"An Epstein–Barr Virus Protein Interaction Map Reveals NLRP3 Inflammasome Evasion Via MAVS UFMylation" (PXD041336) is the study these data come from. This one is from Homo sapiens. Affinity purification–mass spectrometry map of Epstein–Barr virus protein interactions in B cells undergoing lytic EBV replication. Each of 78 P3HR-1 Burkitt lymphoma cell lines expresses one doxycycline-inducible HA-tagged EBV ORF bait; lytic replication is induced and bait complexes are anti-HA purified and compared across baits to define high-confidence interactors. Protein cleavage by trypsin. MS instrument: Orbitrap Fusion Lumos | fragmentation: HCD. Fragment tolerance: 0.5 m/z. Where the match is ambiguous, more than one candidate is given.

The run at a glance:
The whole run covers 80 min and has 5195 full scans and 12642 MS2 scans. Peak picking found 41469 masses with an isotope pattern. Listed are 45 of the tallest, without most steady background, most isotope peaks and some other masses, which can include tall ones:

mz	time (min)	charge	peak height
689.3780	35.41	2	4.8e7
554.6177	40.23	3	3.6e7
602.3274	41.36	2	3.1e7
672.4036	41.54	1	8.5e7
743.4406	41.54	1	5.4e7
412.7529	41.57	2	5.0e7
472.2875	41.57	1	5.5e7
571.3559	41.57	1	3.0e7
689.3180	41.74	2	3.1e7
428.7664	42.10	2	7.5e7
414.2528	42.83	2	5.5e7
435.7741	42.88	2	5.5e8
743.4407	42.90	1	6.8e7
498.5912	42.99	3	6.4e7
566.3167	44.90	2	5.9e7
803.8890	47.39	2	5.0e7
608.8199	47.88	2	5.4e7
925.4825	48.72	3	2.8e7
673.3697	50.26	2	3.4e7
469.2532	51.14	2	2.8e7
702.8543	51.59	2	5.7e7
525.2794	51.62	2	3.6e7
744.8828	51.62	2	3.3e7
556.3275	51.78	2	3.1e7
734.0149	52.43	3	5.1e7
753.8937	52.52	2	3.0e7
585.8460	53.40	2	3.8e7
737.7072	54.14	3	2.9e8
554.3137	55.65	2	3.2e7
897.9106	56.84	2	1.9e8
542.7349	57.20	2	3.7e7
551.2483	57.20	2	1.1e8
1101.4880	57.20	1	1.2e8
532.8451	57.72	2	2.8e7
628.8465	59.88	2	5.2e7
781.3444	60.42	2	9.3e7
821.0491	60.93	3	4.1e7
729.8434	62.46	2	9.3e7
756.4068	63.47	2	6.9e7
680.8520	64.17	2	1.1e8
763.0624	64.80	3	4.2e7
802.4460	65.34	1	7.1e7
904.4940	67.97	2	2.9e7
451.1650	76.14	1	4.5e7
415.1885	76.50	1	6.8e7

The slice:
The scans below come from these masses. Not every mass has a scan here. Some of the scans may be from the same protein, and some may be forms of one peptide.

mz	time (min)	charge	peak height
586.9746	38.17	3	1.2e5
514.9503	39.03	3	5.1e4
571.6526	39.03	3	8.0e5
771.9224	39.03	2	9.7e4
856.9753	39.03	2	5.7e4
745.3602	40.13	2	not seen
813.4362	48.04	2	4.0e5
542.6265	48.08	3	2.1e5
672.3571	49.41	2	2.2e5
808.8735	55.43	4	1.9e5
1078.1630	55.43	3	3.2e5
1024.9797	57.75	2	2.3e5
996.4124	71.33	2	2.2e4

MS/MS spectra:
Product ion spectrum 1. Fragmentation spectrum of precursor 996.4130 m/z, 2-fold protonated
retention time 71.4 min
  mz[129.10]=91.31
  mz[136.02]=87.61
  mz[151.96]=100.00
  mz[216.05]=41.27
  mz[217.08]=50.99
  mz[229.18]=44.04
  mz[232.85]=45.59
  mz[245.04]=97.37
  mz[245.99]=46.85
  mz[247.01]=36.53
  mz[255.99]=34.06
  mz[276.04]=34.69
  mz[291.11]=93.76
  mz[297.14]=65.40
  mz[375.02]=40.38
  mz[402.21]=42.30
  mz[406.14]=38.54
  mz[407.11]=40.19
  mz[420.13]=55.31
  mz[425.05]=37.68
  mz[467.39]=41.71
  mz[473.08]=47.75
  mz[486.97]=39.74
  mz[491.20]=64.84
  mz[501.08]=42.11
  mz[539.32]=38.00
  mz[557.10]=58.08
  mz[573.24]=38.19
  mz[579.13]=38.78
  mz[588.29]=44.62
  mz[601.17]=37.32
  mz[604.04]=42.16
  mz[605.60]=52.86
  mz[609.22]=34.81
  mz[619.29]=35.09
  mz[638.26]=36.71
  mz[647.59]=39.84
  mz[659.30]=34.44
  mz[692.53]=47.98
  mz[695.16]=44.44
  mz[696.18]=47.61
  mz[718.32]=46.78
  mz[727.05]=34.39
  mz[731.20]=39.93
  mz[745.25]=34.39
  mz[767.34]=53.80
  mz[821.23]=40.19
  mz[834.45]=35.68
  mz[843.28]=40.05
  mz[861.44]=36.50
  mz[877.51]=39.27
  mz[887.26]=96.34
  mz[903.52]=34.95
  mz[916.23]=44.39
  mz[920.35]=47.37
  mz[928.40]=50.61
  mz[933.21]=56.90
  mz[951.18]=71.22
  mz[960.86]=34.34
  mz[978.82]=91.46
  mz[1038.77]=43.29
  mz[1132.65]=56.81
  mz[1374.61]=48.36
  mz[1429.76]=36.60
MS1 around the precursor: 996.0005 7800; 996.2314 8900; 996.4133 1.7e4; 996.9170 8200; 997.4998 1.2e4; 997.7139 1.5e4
What it could be:
  EDMNEYSNIEEFAEGSK | 0.99
Fragment annotation:
  mz[129.10]=91.31 <y1-18>
  mz[136.02]=87.61 <Imm-Y>
  mz[151.96]=100.00 <n/a>
  mz[216.05]=41.27 <n/a>
  mz[217.08]=50.99 <a2>
  mz[229.18]=44.04 <n/a>
  mz[232.85]=45.59 <n/a>
  mz[245.04]=97.37 <b2>
  mz[245.99]=46.85 <n/a>
  mz[247.01]=36.53 <n/a>
  mz[255.99]=34.06 <n/a>
  mz[276.04]=34.69 <n/a>
  mz[291.11]=93.76 <y3>
  mz[297.14]=65.40 <n/a>
  mz[375.02]=40.38 <n/a>
  mz[402.21]=42.30 <n/a>
  mz[406.14]=38.54 <n/a>
  mz[407.11]=40.19 <n/a>
  mz[420.13]=55.31 <y4>
  mz[425.05]=37.68 <n/a>
  mz[467.39]=41.71 <n/a>
  mz[473.08]=47.75 <b4-17>
  mz[486.97]=39.74 <n/a>
  mz[491.20]=64.84 <y5>
  mz[501.08]=42.11 <n/a>
  mz[539.32]=38.00 <n/a>
  mz[557.10]=58.08 <n/a>
  mz[573.24]=38.19 <n/a>
  mz[579.13]=38.78 <n/a>
  mz[588.29]=44.62 <n/a>
  mz[601.17]=37.32 <b5-18>
  mz[604.04]=42.16 <n/a>
  mz[605.60]=52.86 <n/a>
  mz[609.22]=34.81 <n/a>
  mz[619.29]=35.09 <b5>
  mz[638.26]=36.71 <y6>
  mz[647.59]=39.84 <n/a>
  mz[659.30]=34.44 <n/a>
  mz[692.53]=47.98 <n/a>
  mz[695.16]=44.44 <n/a>
  mz[696.18]=47.61 <n/a>
  mz[718.32]=46.78 <n/a>
  mz[727.05]=34.39 <n/a>
  mz[731.20]=39.93 <n/a>
  mz[745.25]=34.39 <n/a>
  mz[767.34]=53.80 <y7>
  mz[821.23]=40.19 <n/a>
  mz[834.45]=35.68 <n/a>
  mz[843.28]=40.05 <n/a>
  mz[861.44]=36.50 <n/a>
  mz[877.51]=39.27 <n/a>
  mz[887.26]=96.34 <n/a>
  mz[903.52]=34.95 <n/a>
  mz[916.23]=44.39 <n/a>
  mz[920.35]=47.37 <n/a>
  mz[928.40]=50.61 <n/a>
  mz[933.21]=56.90 <n/a>
  mz[951.18]=71.22 <n/a>
  mz[960.86]=34.34 <n/a>
  mz[978.82]=91.46 <n/a>
  mz[1038.77]=43.29 <n/a>
  mz[1132.65]=56.81 <n/a>
  mz[1374.61]=48.36 <n/a>
  mz[1429.76]=36.60 <n/a>

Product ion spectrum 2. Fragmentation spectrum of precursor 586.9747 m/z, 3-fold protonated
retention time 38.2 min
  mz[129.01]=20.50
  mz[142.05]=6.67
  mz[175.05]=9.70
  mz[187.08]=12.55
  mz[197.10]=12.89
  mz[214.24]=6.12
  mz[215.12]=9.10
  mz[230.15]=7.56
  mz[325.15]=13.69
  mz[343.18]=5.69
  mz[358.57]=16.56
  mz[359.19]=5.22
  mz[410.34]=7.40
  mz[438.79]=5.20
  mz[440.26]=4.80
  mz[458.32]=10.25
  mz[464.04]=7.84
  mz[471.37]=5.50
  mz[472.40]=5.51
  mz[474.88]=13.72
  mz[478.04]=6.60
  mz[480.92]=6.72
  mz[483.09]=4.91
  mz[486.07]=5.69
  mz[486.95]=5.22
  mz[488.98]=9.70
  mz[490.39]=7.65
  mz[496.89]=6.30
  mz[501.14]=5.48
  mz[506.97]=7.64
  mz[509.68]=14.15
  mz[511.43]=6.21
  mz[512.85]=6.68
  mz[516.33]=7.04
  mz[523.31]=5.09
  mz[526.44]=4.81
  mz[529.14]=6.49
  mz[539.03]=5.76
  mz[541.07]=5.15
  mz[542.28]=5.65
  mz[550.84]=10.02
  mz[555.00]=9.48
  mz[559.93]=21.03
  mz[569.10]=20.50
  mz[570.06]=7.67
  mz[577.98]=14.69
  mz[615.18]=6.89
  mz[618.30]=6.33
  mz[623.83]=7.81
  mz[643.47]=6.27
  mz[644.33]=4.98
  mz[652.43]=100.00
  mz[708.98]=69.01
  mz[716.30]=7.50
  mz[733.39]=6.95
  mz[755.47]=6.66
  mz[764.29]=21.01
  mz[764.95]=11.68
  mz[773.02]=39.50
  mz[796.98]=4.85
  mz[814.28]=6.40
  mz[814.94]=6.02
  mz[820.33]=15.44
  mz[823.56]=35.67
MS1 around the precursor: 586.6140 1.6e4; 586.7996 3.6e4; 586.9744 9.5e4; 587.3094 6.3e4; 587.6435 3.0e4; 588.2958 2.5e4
What it could be:
  ITQLGQSAEDLQGSRR | 0.99
Fragment annotation:
  mz[129.01]=20.50 <n/a>
  mz[142.05]=6.67 <n/a>
  mz[175.05]=9.70 <y1>
  mz[187.08]=12.55 <a2>
  mz[197.10]=12.89 <b2-18>
  mz[214.24]=6.12 <n/a>
  mz[215.12]=9.10 <b2>
  mz[230.15]=7.56 <n/a>
  mz[325.15]=13.69 <b3-18>
  mz[343.18]=5.69 <b3>
  mz[358.57]=16.56 <y6(2+)>
  mz[359.19]=5.22 <n/a>
  mz[410.34]=7.40 <n/a>
  mz[438.79]=5.20 <n/a>
  mz[440.26]=4.80 <n/a>
  mz[458.32]=10.25 <y4-17>
  mz[464.04]=7.84 <n/a>
  mz[471.37]=5.50 <n/a>
  mz[472.40]=5.51 <n/a>
  mz[474.88]=13.72 <n/a>
  mz[478.04]=6.60 <n/a>
  mz[480.92]=6.72 <y8(2+)>
  mz[483.09]=4.91 <n/a>
  mz[486.07]=5.69 <n/a>
  mz[486.95]=5.22 <n/a>
  mz[488.98]=9.70 <n/a>
  mz[490.39]=7.65 <n/a>
  mz[496.89]=6.30 <n/a>
  mz[501.14]=5.48 <n/a>
  mz[506.97]=7.64 <n/a>
  mz[509.68]=14.15 <n/a>
  mz[511.43]=6.21 <n/a>
  mz[512.85]=6.68 <n/a>
  mz[516.33]=7.04 <y9(2+)>
  mz[523.31]=5.09 <n/a>
  mz[526.44]=4.81 <n/a>
  mz[529.14]=6.49 <n/a>
  mz[539.03]=5.76 <n/a>
  mz[541.07]=5.15 <n/a>
  mz[542.28]=5.65 <n/a>
  mz[550.84]=10.02 <y10-18(2+)>
  mz[555.00]=9.48 <n/a>
  mz[559.93]=21.03 <y10(2+)>
  mz[569.10]=20.50 <n/a>
  mz[570.06]=7.67 <n/a>
  mz[577.98]=14.69 <n/a>
  mz[615.18]=6.89 <n/a>
  mz[618.30]=6.33 <n/a>
  mz[623.83]=7.81 <y11(2+)>
  mz[643.47]=6.27 <n/a>
  mz[644.33]=4.98 <n/a>
  mz[652.43]=100.00 <y12(2+)>
  mz[708.98]=69.01 <y13(2+)>
  mz[716.30]=7.50 <y6>
  mz[733.39]=6.95 <n/a>
  mz[755.47]=6.66 <n/a>
  mz[764.29]=21.01 <n/a>
  mz[764.95]=11.68 <n/a>
  mz[773.02]=39.50 <y14(2+)>
  mz[796.98]=4.85 <n/a>
  mz[814.28]=6.40 <n/a>
  mz[814.94]=6.02 <n/a>
  mz[820.33]=15.44 <n/a>
  mz[823.56]=35.67 <y15(2+)>

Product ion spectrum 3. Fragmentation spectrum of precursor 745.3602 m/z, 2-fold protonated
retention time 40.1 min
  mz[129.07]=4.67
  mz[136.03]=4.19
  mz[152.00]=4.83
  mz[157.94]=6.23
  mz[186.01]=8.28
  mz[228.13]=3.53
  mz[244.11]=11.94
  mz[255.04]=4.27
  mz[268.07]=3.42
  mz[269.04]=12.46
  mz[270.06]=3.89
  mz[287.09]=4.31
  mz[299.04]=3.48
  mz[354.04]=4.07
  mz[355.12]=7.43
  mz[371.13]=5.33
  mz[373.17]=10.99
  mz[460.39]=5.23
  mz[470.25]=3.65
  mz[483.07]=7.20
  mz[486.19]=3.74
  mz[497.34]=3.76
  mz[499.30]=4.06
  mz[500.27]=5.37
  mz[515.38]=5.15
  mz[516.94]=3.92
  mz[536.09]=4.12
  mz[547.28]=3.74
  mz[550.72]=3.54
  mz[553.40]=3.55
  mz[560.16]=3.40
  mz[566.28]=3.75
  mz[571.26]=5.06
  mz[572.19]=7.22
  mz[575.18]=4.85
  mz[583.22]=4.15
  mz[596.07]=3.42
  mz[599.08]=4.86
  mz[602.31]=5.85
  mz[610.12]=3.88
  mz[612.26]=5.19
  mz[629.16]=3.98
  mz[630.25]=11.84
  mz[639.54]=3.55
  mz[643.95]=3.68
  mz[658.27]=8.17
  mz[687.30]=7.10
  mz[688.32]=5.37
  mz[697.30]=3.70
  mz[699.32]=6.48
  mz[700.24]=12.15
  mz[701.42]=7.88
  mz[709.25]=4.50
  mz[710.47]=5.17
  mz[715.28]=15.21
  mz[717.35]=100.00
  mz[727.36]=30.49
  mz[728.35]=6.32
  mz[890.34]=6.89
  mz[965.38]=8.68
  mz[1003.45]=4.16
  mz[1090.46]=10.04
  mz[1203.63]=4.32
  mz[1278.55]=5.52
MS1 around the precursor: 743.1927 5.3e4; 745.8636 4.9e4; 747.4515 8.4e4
What it could be:
  NATLSLNSNDSEPK | 0.99
Fragment annotation:
  mz[129.07]=4.67 <y1-18>
  mz[136.03]=4.19 <n/a>
  mz[152.00]=4.83 <n/a>
  mz[157.94]=6.23 <n/a>
  mz[186.01]=8.28 <b2>
  mz[228.13]=3.53 <n/a>
  mz[244.11]=11.94 <y2>
  mz[255.04]=4.27 <n/a>
  mz[268.07]=3.42 <n/a>
  mz[269.04]=12.46 <b3-18>
  mz[270.06]=3.89 <n/a>
  mz[287.09]=4.31 <b3>
  mz[299.04]=3.48 <n/a>
  mz[354.04]=4.07 <n/a>
  mz[355.12]=7.43 <y3-18>
  mz[371.13]=5.33 <n/a>
  mz[373.17]=10.99 <y3>
  mz[460.39]=5.23 <n/a>
  mz[470.25]=3.65 <b5-17>
  mz[483.07]=7.20 <n/a>
  mz[486.19]=3.74 <n/a>
  mz[497.34]=3.76 <n/a>
  mz[499.30]=4.06 <n/a>
  mz[500.27]=5.37 <n/a>
  mz[515.38]=5.15 <n/a>
  mz[516.94]=3.92 <n/a>
  mz[536.09]=4.12 <n/a>
  mz[547.28]=3.74 <n/a>
  mz[550.72]=3.54 <n/a>
  mz[553.40]=3.55 <n/a>
  mz[560.16]=3.40 <n/a>
  mz[566.28]=3.75 <n/a>
  mz[571.26]=5.06 <n/a>
  mz[572.19]=7.22 <n/a>
  mz[575.18]=4.85 <y5>
  mz[583.22]=4.15 <b6-17>
  mz[596.07]=3.42 <n/a>
  mz[599.08]=4.86 <n/a>
  mz[602.31]=5.85 <y11(2+)>
  mz[610.12]=3.88 <n/a>
  mz[612.26]=5.19 <n/a>
  mz[629.16]=3.98 <n/a>
  mz[630.25]=11.84 <n/a>
  mz[639.54]=3.55 <n/a>
  mz[643.95]=3.68 <n/a>
  mz[658.27]=8.17 <n/a>
  mz[687.30]=7.10 <n/a>
  mz[688.32]=5.37 <n/a>
  mz[697.30]=3.70 <b7-17>
  mz[699.32]=6.48 <n/a>
  mz[700.24]=12.15 <n/a>
  mz[701.42]=7.88 <n/a>
  mz[709.25]=4.50 <n/a>
  mz[710.47]=5.17 <n/a>
  mz[715.28]=15.21 <n/a>
  mz[717.35]=100.00 <n/a>
  mz[727.36]=30.49 <n/a>
  mz[728.35]=6.32 <n/a>
  mz[890.34]=6.89 <y8>
  mz[965.38]=8.68 <n/a>
  mz[1003.45]=4.16 <y9>
  mz[1090.46]=10.04 <y10>
  mz[1203.63]=4.32 <y11>
  mz[1278.55]=5.52 <n/a>

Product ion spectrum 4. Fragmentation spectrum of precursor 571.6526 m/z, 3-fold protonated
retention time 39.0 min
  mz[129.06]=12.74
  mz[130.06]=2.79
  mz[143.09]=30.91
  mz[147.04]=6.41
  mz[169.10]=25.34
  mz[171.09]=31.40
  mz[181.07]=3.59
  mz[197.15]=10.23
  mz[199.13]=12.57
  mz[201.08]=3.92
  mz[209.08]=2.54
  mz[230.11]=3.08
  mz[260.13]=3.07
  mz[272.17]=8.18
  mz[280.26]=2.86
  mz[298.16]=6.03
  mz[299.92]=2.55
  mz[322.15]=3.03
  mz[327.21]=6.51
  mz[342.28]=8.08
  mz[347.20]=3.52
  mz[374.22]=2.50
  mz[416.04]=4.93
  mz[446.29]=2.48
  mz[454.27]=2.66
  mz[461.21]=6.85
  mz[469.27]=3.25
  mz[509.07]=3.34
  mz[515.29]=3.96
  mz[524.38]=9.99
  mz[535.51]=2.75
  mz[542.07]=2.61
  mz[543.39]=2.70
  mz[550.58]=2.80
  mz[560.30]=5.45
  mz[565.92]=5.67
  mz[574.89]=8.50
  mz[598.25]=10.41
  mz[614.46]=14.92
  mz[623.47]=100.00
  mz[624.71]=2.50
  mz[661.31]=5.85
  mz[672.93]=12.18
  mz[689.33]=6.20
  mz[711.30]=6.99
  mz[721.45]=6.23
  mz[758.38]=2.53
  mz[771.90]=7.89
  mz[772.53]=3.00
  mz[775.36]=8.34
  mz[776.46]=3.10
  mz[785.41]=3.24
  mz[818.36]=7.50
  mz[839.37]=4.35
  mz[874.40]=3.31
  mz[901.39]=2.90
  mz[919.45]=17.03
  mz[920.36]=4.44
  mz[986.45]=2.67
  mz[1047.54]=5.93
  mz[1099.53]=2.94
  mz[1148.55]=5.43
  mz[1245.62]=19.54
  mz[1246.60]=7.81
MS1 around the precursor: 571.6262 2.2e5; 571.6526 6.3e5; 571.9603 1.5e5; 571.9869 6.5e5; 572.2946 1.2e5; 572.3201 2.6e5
What it could be:
  AVTPVPTKTEEVSNLK | 0.99
Fragment annotation:
  mz[129.06]=12.74 <y1-18>
  mz[130.06]=2.79 <n/a>
  mz[143.09]=30.91 <a2>
  mz[147.04]=6.41 <y1>
  mz[169.10]=25.34 <n/a>
  mz[171.09]=31.40 <b2>
  mz[181.07]=3.59 <n/a>
  mz[197.15]=10.23 <n/a>
  mz[199.13]=12.57 <n/a>
  mz[201.08]=3.92 <n/a>
  mz[209.08]=2.54 <n/a>
  mz[230.11]=3.08 <n/a>
  mz[260.13]=3.07 <y2>
  mz[272.17]=8.18 <b3>
  mz[280.26]=2.86 <n/a>
  mz[298.16]=6.03 <n/a>
  mz[299.92]=2.55 <n/a>
  mz[322.15]=3.03 <n/a>
  mz[327.21]=6.51 <n/a>
  mz[342.28]=8.08 <n/a>
  mz[347.20]=3.52 <n/a>
  mz[374.22]=2.50 <y3>
  mz[416.04]=4.93 <n/a>
  mz[446.29]=2.48 <n/a>
  mz[454.27]=2.66 <n/a>
  mz[461.21]=6.85 <y4>
  mz[469.27]=3.25 <n/a>
  mz[509.07]=3.34 <n/a>
  mz[515.29]=3.96 <n/a>
  mz[524.38]=9.99 <y9(2+)>
  mz[535.51]=2.75 <n/a>
  mz[542.07]=2.61 <n/a>
  mz[543.39]=2.70 <n/a>
  mz[550.58]=2.80 <n/a>
  mz[560.30]=5.45 <y5>
  mz[565.92]=5.67 <n/a>
  mz[574.89]=8.50 <y10(2+)>
  mz[598.25]=10.41 <n/a>
  mz[614.46]=14.92 <y11-18(2+)>
  mz[623.47]=100.00 <y11(2+)>
  mz[624.71]=2.50 <n/a>
  mz[661.31]=5.85 <n/a>
  mz[672.93]=12.18 <y12(2+)>
  mz[689.33]=6.20 <y6>
  mz[711.30]=6.99 <n/a>
  mz[721.45]=6.23 <y13(2+)>
  mz[758.38]=2.53 <n/a>
  mz[771.90]=7.89 <y14(2+)>
  mz[772.53]=3.00 <n/a>
  mz[775.36]=8.34 <b15-17(2+) or b15-18(2+)>
  mz[776.46]=3.10 <n/a>
  mz[785.41]=3.24 <n/a>
  mz[818.36]=7.50 <y7>
  mz[839.37]=4.35 <n/a>
  mz[874.40]=3.31 <n/a>
  mz[901.39]=2.90 <y8-18>
  mz[919.45]=17.03 <y8>
  mz[920.36]=4.44 <y8 13C>
  mz[986.45]=2.67 <n/a>
  mz[1047.54]=5.93 <y9>
  mz[1099.53]=2.94 <n/a>
  mz[1148.55]=5.43 <y10>
  mz[1245.62]=19.54 <y11>
  mz[1246.60]=7.81 <y11 13C>

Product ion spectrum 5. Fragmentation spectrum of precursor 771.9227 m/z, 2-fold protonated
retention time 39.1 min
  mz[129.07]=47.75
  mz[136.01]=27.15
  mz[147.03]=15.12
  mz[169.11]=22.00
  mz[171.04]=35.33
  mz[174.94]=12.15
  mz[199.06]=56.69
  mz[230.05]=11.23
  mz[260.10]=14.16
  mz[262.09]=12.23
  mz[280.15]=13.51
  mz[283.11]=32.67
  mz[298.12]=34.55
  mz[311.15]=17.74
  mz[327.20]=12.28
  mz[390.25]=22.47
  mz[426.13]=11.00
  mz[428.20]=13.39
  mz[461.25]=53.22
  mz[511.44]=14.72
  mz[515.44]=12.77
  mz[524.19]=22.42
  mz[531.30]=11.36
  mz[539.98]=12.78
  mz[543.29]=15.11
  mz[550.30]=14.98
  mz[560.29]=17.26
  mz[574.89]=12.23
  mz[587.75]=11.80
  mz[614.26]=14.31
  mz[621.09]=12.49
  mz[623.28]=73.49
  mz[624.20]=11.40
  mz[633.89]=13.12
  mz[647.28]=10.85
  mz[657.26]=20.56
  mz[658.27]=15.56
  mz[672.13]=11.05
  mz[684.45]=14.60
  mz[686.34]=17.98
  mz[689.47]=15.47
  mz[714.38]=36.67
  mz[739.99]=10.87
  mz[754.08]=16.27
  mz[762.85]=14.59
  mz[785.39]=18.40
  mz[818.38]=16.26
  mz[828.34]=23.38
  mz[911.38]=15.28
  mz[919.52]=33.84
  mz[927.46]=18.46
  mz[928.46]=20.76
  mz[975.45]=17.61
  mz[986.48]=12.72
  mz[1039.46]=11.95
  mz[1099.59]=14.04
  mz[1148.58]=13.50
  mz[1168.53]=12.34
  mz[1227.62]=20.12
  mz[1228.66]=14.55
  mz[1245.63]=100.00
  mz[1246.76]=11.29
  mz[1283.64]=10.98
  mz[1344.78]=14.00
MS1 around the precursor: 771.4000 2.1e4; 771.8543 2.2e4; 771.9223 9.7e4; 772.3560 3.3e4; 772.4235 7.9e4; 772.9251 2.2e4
Against scan 4, the neutral mass is about 170.11 Da lighter. The two peak together, so the shorter may have broken off the longer in the ion source. Recurring here: scan 4's y6, y7, y8, y9(2+), y10, y10(2+), y11 and y11(2+).
What it could be:
  TPVPTKTEEVSNLK | 0.99
Fragment annotation:
  mz[129.07]=47.75 <y1-18>
  mz[136.01]=27.15 <n/a>
  mz[147.03]=15.12 <y1>
  mz[169.11]=22.00 <n/a>
  mz[171.04]=35.33 <a2>
  mz[174.94]=12.15 <n/a>
  mz[199.06]=56.69 <b2>
  mz[230.05]=11.23 <n/a>
  mz[260.10]=14.16 <y2>
  mz[262.09]=12.23 <n/a>
  mz[280.15]=13.51 <b3-18>
  mz[283.11]=32.67 <n/a>
  mz[298.12]=34.55 <b3>
  mz[311.15]=17.74 <n/a>
  mz[327.20]=12.28 <n/a>
  mz[390.25]=22.47 <n/a>
  mz[426.13]=11.00 <n/a>
  mz[428.20]=13.39 <n/a>
  mz[461.25]=53.22 <y4>
  mz[511.44]=14.72 <n/a>
  mz[515.44]=12.77 <n/a>
  mz[524.19]=22.42 <y9(2+)>
  mz[531.30]=11.36 <n/a>
  mz[539.98]=12.78 <n/a>
  mz[543.29]=15.11 <y5-17>
  mz[550.30]=14.98 <n/a>
  mz[560.29]=17.26 <y5>
  mz[574.89]=12.23 <y10(2+)>
  mz[587.75]=11.80 <n/a>
  mz[614.26]=14.31 <n/a>
  mz[621.09]=12.49 <n/a>
  mz[623.28]=73.49 <y11(2+)>
  mz[624.20]=11.40 <n/a>
  mz[633.89]=13.12 <n/a>
  mz[647.28]=10.85 <n/a>
  mz[657.26]=20.56 <n/a>
  mz[658.27]=15.56 <n/a>
  mz[672.13]=11.05 <n/a>
  mz[684.45]=14.60 <n/a>
  mz[686.34]=17.98 <n/a>
  mz[689.47]=15.47 <y6>
  mz[714.38]=36.67 <n/a>
  mz[739.99]=10.87 <n/a>
  mz[754.08]=16.27 <n/a>
  mz[762.85]=14.59 <prec-18(2+)>
  mz[785.39]=18.40 <n/a>
  mz[818.38]=16.26 <y7>
  mz[828.34]=23.38 <n/a>
  mz[911.38]=15.28 <n/a>
  mz[919.52]=33.84 <y8>
  mz[927.46]=18.46 <n/a>
  mz[928.46]=20.76 <n/a>
  mz[975.45]=17.61 <n/a>
  mz[986.48]=12.72 <n/a>
  mz[1039.46]=11.95 <n/a>
  mz[1099.59]=14.04 <n/a>
  mz[1148.58]=13.50 <y10>
  mz[1168.53]=12.34 <n/a>
  mz[1227.62]=20.12 <y11-18>
  mz[1228.66]=14.55 <y11-18 13C>
  mz[1245.63]=100.00 <y11>
  mz[1246.76]=11.29 <y11 13C>
  mz[1283.64]=10.98 <b12>
  mz[1344.78]=14.00 <y12>

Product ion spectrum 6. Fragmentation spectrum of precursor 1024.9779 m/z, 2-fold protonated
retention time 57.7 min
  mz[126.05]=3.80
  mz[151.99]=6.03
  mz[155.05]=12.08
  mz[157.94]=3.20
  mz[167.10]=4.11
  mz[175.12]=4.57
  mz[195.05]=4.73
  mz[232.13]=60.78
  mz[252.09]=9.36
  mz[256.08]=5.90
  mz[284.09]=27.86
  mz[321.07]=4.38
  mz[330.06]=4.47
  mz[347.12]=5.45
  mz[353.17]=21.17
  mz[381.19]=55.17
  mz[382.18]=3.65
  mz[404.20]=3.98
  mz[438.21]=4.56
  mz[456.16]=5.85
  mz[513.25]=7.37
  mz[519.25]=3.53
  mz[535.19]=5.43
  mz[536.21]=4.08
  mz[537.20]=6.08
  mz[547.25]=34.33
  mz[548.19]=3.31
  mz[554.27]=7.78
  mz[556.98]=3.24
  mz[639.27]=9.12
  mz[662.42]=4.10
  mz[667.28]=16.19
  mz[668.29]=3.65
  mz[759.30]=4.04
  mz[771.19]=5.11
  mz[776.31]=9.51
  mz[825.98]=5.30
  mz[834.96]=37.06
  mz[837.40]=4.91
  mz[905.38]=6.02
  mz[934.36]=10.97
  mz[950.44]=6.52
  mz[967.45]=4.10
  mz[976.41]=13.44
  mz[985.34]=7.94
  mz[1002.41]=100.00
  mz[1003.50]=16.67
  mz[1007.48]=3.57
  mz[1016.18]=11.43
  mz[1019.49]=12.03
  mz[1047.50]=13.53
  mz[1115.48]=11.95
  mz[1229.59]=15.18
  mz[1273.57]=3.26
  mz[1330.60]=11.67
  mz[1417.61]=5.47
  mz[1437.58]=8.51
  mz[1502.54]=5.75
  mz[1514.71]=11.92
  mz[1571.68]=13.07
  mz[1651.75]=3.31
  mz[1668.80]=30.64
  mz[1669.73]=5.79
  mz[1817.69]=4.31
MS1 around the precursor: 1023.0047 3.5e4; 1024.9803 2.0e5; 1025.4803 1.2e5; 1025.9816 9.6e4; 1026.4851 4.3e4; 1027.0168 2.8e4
What it could be:
  PPGEPGPSTNIPENDTVDGR | 0.99
Fragment annotation:
  mz[126.05]=3.80 <n/a>
  mz[151.99]=6.03 <n/a>
  mz[155.05]=12.08 <n/a>
  mz[157.94]=3.20 <n/a>
  mz[167.10]=4.11 <a2>
  mz[175.12]=4.57 <y1>
  mz[195.05]=4.73 <b2>
  mz[232.13]=60.78 <y2>
  mz[252.09]=9.36 <b3>
  mz[256.08]=5.90 <n/a>
  mz[284.09]=27.86 <n/a>
  mz[321.07]=4.38 <n/a>
  mz[330.06]=4.47 <y3-17>
  mz[347.12]=5.45 <y3>
  mz[353.17]=21.17 <a4>
  mz[381.19]=55.17 <b4>
  mz[382.18]=3.65 <b4 13C>
  mz[404.20]=3.98 <n/a>
  mz[438.21]=4.56 <n/a>
  mz[456.16]=5.85 <n/a>
  mz[513.25]=7.37 <n/a>
  mz[519.25]=3.53 <n/a>
  mz[535.19]=5.43 <b6>
  mz[536.21]=4.08 <n/a>
  mz[537.20]=6.08 <n/a>
  mz[547.25]=34.33 <y5>
  mz[548.19]=3.31 <y5 13C>
  mz[554.27]=7.78 <n/a>
  mz[556.98]=3.24 <n/a>
  mz[639.27]=9.12 <n/a>
  mz[662.42]=4.10 <y6>
  mz[667.28]=16.19 <n/a>
  mz[668.29]=3.65 <n/a>
  mz[759.30]=4.04 <y7-17>
  mz[771.19]=5.11 <n/a>
  mz[776.31]=9.51 <y7>
  mz[825.98]=5.30 <y16-18(2+)>
  mz[834.96]=37.06 <y16(2+)>
  mz[837.40]=4.91 <n/a>
  mz[905.38]=6.02 <y8>
  mz[934.36]=10.97 <b10>
  mz[950.44]=6.52 <n/a>
  mz[967.45]=4.10 <y19-18(2+)>
  mz[976.41]=13.44 <y19(2+)>
  mz[985.34]=7.94 <y9-17>
  mz[1002.41]=100.00 <y9>
  mz[1003.50]=16.67 <y9 13C>
  mz[1007.48]=3.57 <n/a>
  mz[1016.18]=11.43 <prec-18(2+)>
  mz[1019.49]=12.03 <a11>
  mz[1047.50]=13.53 <b11>
  mz[1115.48]=11.95 <y10>
  mz[1229.59]=15.18 <y11>
  mz[1273.57]=3.26 <b13>
  mz[1330.60]=11.67 <y12>
  mz[1417.61]=5.47 <y13>
  mz[1437.58]=8.51 <n/a>
  mz[1502.54]=5.75 <b15>
  mz[1514.71]=11.92 <y14>
  mz[1571.68]=13.07 <y15>
  mz[1651.75]=3.31 <y16-17>
  mz[1668.80]=30.64 <y16>
  mz[1669.73]=5.79 <y16 13C>
  mz[1817.69]=4.31 <b18>

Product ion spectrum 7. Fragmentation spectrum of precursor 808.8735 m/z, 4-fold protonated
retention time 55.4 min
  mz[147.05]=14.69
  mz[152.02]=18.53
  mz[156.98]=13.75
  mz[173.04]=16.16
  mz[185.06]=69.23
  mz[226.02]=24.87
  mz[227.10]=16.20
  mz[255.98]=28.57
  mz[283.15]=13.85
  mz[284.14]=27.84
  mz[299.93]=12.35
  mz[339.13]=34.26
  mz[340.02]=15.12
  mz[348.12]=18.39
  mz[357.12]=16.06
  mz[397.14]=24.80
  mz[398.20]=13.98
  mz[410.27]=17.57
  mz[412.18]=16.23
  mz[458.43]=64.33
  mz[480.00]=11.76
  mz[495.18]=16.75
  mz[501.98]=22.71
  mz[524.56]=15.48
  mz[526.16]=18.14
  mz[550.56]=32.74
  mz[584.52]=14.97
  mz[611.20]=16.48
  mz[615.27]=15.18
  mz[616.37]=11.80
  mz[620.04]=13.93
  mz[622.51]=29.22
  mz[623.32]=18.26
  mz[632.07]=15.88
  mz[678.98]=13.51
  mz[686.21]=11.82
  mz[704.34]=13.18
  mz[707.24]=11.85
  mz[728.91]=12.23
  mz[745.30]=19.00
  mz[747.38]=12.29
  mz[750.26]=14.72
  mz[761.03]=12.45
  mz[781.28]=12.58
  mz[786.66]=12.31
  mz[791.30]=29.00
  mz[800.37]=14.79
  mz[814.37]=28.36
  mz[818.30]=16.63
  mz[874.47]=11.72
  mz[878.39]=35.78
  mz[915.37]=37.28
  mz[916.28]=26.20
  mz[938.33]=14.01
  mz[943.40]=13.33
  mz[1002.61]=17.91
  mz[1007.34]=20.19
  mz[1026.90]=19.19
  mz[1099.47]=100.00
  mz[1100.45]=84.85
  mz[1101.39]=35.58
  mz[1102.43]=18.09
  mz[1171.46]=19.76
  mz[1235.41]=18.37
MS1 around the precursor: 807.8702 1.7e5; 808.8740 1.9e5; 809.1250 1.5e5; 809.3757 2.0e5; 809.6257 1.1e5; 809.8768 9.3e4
What it could be:
  [Acetyl]-AAATADPGAGNPQPGDSSGGGAGGGLPSPGEQELSR | 0.90
Fragment annotation:
  mz[147.05]=14.69 <n/a>
  mz[152.02]=18.53 <n/a>
  mz[156.98]=13.75 <a2 or y1-18>
  mz[173.04]=16.16 <n/a>
  mz[185.06]=69.23 <b2>
  mz[226.02]=24.87 <n/a>
  mz[227.10]=16.20 <n/a>
  mz[255.98]=28.57 <b3>
  mz[283.15]=13.85 <n/a>
  mz[284.14]=27.84 <n/a>
  mz[299.93]=12.35 <n/a>
  mz[339.13]=34.26 <b4-18>
  mz[340.02]=15.12 <n/a>
  mz[348.12]=18.39 <n/a>
  mz[357.12]=16.06 <b4>
  mz[397.14]=24.80 <n/a>
  mz[398.20]=13.98 <n/a>
  mz[410.27]=17.57 <n/a>
  mz[412.18]=16.23 <n/a>
  mz[458.43]=64.33 <y8(2+)>
  mz[480.00]=11.76 <n/a>
  mz[495.18]=16.75 <n/a>
  mz[501.98]=22.71 <n/a>
  mz[524.56]=15.48 <n/a>
  mz[526.16]=18.14 <n/a>
  mz[550.56]=32.74 <y10(2+)>
  mz[584.52]=14.97 <n/a>
  mz[611.20]=16.48 <n/a>
  mz[615.27]=15.18 <y5-17>
  mz[616.37]=11.80 <n/a>
  mz[620.04]=13.93 <n/a>
  mz[622.51]=29.22 <n/a>
  mz[623.32]=18.26 <n/a>
  mz[632.07]=15.88 <y5>
  mz[678.98]=13.51 <n/a>
  mz[686.21]=11.82 <n/a>
  mz[704.34]=13.18 <n/a>
  mz[707.24]=11.85 <n/a>
  mz[728.91]=12.23 <n/a>
  mz[745.30]=19.00 <n/a>
  mz[747.38]=12.29 <n/a>
  mz[750.26]=14.72 <b9-18>
  mz[761.03]=12.45 <n/a>
  mz[781.28]=12.58 <n/a>
  mz[786.66]=12.31 <n/a>
  mz[791.30]=29.00 <n/a>
  mz[800.37]=14.79 <y7-18>
  mz[814.37]=28.36 <n/a>
  mz[818.30]=16.63 <y7>
  mz[874.47]=11.72 <n/a>
  mz[878.39]=35.78 <n/a>
  mz[915.37]=37.28 <y8>
  mz[916.28]=26.20 <y8 13C>
  mz[938.33]=14.01 <n/a>
  mz[943.40]=13.33 <n/a>
  mz[1002.61]=17.91 <n/a>
  mz[1007.34]=20.19 <n/a>
  mz[1026.90]=19.19 <n/a>
  mz[1099.47]=100.00 <y10>
  mz[1100.45]=84.85 <y10 13C>
  mz[1101.39]=35.58 <n/a>
  mz[1102.43]=18.09 <n/a>
  mz[1171.46]=19.76 <n/a>
  mz[1235.41]=18.37 <n/a>

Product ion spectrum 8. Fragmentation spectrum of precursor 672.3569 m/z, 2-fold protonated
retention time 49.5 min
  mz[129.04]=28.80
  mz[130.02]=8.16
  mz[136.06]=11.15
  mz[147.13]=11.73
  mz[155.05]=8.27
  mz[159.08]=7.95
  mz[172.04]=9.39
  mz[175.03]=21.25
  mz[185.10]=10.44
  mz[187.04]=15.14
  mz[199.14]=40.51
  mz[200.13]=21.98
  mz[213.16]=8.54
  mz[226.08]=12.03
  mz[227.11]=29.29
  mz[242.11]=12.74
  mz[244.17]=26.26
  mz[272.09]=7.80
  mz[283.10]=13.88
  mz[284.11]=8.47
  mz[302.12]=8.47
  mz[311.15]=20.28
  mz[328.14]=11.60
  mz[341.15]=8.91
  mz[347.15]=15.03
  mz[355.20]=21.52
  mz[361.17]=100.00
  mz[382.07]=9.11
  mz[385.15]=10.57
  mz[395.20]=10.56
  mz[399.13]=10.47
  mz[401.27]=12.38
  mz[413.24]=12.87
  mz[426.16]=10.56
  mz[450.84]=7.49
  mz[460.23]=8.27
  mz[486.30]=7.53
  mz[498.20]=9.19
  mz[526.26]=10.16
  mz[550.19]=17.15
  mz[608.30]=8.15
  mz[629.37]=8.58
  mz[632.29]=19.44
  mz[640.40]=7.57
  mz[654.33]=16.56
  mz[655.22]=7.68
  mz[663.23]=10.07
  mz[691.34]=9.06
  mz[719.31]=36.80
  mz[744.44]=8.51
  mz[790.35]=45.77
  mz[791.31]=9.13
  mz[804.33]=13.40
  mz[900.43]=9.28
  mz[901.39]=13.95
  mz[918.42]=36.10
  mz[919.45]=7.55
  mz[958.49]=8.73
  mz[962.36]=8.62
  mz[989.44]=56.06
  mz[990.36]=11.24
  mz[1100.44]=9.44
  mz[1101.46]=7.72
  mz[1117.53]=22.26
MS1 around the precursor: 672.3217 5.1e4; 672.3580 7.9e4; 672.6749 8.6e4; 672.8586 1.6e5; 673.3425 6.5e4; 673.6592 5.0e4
What it could be:
  LLQAQASGVDWR | 0.99
Fragment annotation:
  mz[129.04]=28.80 <n/a>
  mz[130.02]=8.16 <n/a>
  mz[136.06]=11.15 <n/a>
  mz[147.13]=11.73 <n/a>
  mz[155.05]=8.27 <n/a>
  mz[159.08]=7.95 <Imm-W>
  mz[172.04]=9.39 <n/a>
  mz[175.03]=21.25 <y1>
  mz[185.10]=10.44 <n/a>
  mz[187.04]=15.14 <n/a>
  mz[199.14]=40.51 <a2>
  mz[200.13]=21.98 <n/a>
  mz[213.16]=8.54 <n/a>
  mz[226.08]=12.03 <n/a>
  mz[227.11]=29.29 <b2>
  mz[242.11]=12.74 <n/a>
  mz[244.17]=26.26 <n/a>
  mz[272.09]=7.80 <n/a>
  mz[283.10]=13.88 <n/a>
  mz[284.11]=8.47 <n/a>
  mz[302.12]=8.47 <n/a>
  mz[311.15]=20.28 <n/a>
  mz[328.14]=11.60 <n/a>
  mz[341.15]=8.91 <n/a>
  mz[347.15]=15.03 <n/a>
  mz[355.20]=21.52 <b3>
  mz[361.17]=100.00 <y2>
  mz[382.07]=9.11 <n/a>
  mz[385.15]=10.57 <n/a>
  mz[395.20]=10.56 <n/a>
  mz[399.13]=10.47 <n/a>
  mz[401.27]=12.38 <n/a>
  mz[413.24]=12.87 <n/a>
  mz[426.16]=10.56 <b4>
  mz[450.84]=7.49 <y8-18(2+)>
  mz[460.23]=8.27 <n/a>
  mz[486.30]=7.53 <y9-18(2+)>
  mz[498.20]=9.19 <n/a>
  mz[526.26]=10.16 <a5>
  mz[550.19]=17.15 <n/a>
  mz[608.30]=8.15 <b6-17>
  mz[629.37]=8.58 <n/a>
  mz[632.29]=19.44 <y5>
  mz[640.40]=7.57 <n/a>
  mz[654.33]=16.56 <n/a>
  mz[655.22]=7.68 <n/a>
  mz[663.23]=10.07 <prec-18(2+)>
  mz[691.34]=9.06 <n/a>
  mz[719.31]=36.80 <y6>
  mz[744.44]=8.51 <n/a>
  mz[790.35]=45.77 <y7>
  mz[791.31]=9.13 <y7 13C>
  mz[804.33]=13.40 <n/a>
  mz[900.43]=9.28 <y8-18>
  mz[901.39]=13.95 <y8-17>
  mz[918.42]=36.10 <y8>
  mz[919.45]=7.55 <y8 13C>
  mz[958.49]=8.73 <n/a>
  mz[962.36]=8.62 <n/a>
  mz[989.44]=56.06 <y9>
  mz[990.36]=11.24 <y9 13C>
  mz[1100.44]=9.44 <y10-17>
  mz[1101.46]=7.72 <y10-17 13C>
  mz[1117.53]=22.26 <y10>

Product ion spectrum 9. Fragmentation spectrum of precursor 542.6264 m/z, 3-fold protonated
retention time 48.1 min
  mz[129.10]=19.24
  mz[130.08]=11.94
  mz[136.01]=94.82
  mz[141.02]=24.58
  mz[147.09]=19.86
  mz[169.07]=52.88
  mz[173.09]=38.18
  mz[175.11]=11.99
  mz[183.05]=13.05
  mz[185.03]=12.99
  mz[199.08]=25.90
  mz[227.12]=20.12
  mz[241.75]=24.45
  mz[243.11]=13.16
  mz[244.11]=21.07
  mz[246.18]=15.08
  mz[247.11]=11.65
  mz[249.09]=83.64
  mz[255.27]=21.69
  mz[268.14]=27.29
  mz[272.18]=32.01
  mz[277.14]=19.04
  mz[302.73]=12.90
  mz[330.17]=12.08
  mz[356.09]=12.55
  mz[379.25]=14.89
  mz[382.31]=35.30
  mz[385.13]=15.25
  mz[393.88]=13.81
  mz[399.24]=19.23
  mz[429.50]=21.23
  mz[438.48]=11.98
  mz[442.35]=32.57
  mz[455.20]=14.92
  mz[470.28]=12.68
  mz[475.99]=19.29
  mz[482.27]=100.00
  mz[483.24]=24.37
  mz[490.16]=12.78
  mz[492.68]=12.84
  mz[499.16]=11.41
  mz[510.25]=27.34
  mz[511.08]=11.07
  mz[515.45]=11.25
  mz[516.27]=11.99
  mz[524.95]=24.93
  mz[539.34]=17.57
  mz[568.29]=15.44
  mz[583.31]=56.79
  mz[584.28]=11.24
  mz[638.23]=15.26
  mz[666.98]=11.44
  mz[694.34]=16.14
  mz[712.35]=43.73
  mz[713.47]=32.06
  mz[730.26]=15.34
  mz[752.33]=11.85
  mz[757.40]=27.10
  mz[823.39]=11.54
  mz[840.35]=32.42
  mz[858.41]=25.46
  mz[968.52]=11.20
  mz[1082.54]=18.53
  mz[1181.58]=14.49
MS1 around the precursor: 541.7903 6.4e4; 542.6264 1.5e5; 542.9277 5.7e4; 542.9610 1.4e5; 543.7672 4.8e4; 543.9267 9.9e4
What it could be:
  LYPAVNQQETPLPR | 0.99
Fragment annotation:
  mz[129.10]=19.24 <n/a>
  mz[130.08]=11.94 <n/a>
  mz[136.01]=94.82 <Imm-Y>
  mz[141.02]=24.58 <n/a>
  mz[147.09]=19.86 <n/a>
  mz[169.07]=52.88 <n/a>
  mz[173.09]=38.18 <n/a>
  mz[175.11]=11.99 <y1>
  mz[183.05]=13.05 <n/a>
  mz[185.03]=12.99 <n/a>
  mz[199.08]=25.90 <n/a>
  mz[227.12]=20.12 <n/a>
  mz[241.75]=24.45 <y4(2+)>
  mz[243.11]=13.16 <n/a>
  mz[244.11]=21.07 <n/a>
  mz[246.18]=15.08 <n/a>
  mz[247.11]=11.65 <n/a>
  mz[249.09]=83.64 <a2>
  mz[255.27]=21.69 <n/a>
  mz[268.14]=27.29 <n/a>
  mz[272.18]=32.01 <y2>
  mz[277.14]=19.04 <b2>
  mz[302.73]=12.90 <n/a>
  mz[330.17]=12.08 <n/a>
  mz[356.09]=12.55 <n/a>
  mz[379.25]=14.89 <n/a>
  mz[382.31]=35.30 <n/a>
  mz[385.13]=15.25 <y3>
  mz[393.88]=13.81 <b7(2+)>
  mz[399.24]=19.23 <n/a>
  mz[429.50]=21.23 <n/a>
  mz[438.48]=11.98 <n/a>
  mz[442.35]=32.57 <n/a>
  mz[455.20]=14.92 <n/a>
  mz[470.28]=12.68 <n/a>
  mz[475.99]=19.29 <n/a>
  mz[482.27]=100.00 <y4>
  mz[483.24]=24.37 <y4 13C>
  mz[490.16]=12.78 <n/a>
  mz[492.68]=12.84 <n/a>
  mz[499.16]=11.41 <n/a>
  mz[510.25]=27.34 <n/a>
  mz[511.08]=11.07 <n/a>
  mz[515.45]=11.25 <n/a>
  mz[516.27]=11.99 <a5>
  mz[524.95]=24.93 <n/a>
  mz[539.34]=17.57 <n/a>
  mz[568.29]=15.44 <n/a>
  mz[583.31]=56.79 <y5>
  mz[584.28]=11.24 <y5 13C>
  mz[638.23]=15.26 <n/a>
  mz[666.98]=11.44 <n/a>
  mz[694.34]=16.14 <y6-18>
  mz[712.35]=43.73 <y6>
  mz[713.47]=32.06 <n/a>
  mz[730.26]=15.34 <n/a>
  mz[752.33]=11.85 <n/a>
  mz[757.40]=27.10 <n/a>
  mz[823.39]=11.54 <y7-17>
  mz[840.35]=32.42 <y7>
  mz[858.41]=25.46 <n/a>
  mz[968.52]=11.20 <y8>
  mz[1082.54]=18.53 <y9>
  mz[1181.58]=14.49 <y10>

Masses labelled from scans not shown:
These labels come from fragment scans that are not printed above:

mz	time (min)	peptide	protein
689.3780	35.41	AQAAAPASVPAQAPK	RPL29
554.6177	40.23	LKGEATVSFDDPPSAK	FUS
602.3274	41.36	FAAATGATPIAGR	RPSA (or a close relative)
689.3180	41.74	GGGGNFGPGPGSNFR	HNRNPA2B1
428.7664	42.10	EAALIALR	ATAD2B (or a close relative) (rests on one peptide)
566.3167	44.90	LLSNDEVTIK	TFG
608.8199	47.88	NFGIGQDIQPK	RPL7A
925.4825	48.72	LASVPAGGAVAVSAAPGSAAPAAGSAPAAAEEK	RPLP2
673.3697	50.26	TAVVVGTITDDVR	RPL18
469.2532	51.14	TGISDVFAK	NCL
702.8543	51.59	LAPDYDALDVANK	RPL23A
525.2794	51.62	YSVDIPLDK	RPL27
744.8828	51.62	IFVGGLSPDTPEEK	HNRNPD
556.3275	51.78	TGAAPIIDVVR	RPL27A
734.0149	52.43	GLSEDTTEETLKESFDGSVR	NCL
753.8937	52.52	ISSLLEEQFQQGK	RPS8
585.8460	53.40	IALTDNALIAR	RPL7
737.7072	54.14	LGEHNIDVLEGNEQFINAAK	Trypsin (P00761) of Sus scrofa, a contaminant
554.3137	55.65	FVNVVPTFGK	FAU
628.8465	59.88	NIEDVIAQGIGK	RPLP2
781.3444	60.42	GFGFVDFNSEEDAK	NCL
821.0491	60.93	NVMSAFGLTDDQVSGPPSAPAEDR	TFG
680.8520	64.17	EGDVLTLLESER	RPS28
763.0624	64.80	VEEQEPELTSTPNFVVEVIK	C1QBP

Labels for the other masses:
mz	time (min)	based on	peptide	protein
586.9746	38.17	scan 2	ITQLGQSAEDLQGSRR	CD72
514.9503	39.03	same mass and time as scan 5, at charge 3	TPVPTKTEEVSNLK	LARP1
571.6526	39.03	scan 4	AVTPVPTKTEEVSNLK	LARP1
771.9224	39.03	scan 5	TPVPTKTEEVSNLK	LARP1
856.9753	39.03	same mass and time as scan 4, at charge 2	AVTPVPTKTEEVSNLK	LARP1
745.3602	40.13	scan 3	NATLSLNSNDSEPK	AVIL
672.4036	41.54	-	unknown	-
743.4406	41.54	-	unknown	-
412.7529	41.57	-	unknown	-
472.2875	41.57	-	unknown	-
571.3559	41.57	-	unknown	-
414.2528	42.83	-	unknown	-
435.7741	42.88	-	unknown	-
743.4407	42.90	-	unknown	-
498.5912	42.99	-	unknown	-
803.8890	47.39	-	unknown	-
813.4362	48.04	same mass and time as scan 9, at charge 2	LYPAVNQQETPLPR	RANBP10
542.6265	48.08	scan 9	LYPAVNQQETPLPR	RANBP10
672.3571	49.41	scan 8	LLQAQASGVDWR	NOL9
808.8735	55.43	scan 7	[Acetyl]-AAATADPGAGNPQPGDSSGGGAGGGLPSPGEQELSR	RANBP10
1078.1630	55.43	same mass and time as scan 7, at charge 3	[Acetyl]-AAATADPGAGNPQPGDSSGGGAGGGLPSPGEQELSR	RANBP10
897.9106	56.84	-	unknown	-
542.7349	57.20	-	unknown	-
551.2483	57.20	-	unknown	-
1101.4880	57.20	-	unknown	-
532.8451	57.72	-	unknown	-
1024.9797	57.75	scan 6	PPGEPGPSTNIPENDTVDGR	TFG
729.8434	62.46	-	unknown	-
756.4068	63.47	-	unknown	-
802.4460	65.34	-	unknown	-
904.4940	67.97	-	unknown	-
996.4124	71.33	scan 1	EDMNEYSNIEEFAEGSK	HNRNPDL
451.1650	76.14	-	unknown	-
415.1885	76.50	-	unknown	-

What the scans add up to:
- Scans 4 and 5: 2 peptides of La-related protein 1 (LARP1, Q6PKG0). These scans cover residues 524-539 of its 1096 residues.
- Scans 7 and 9: 2 peptides of Ran-binding protein 10 (RANBP10, Q6VN20). These scans cover residues 2-37 and 42-55 of its 620 residues.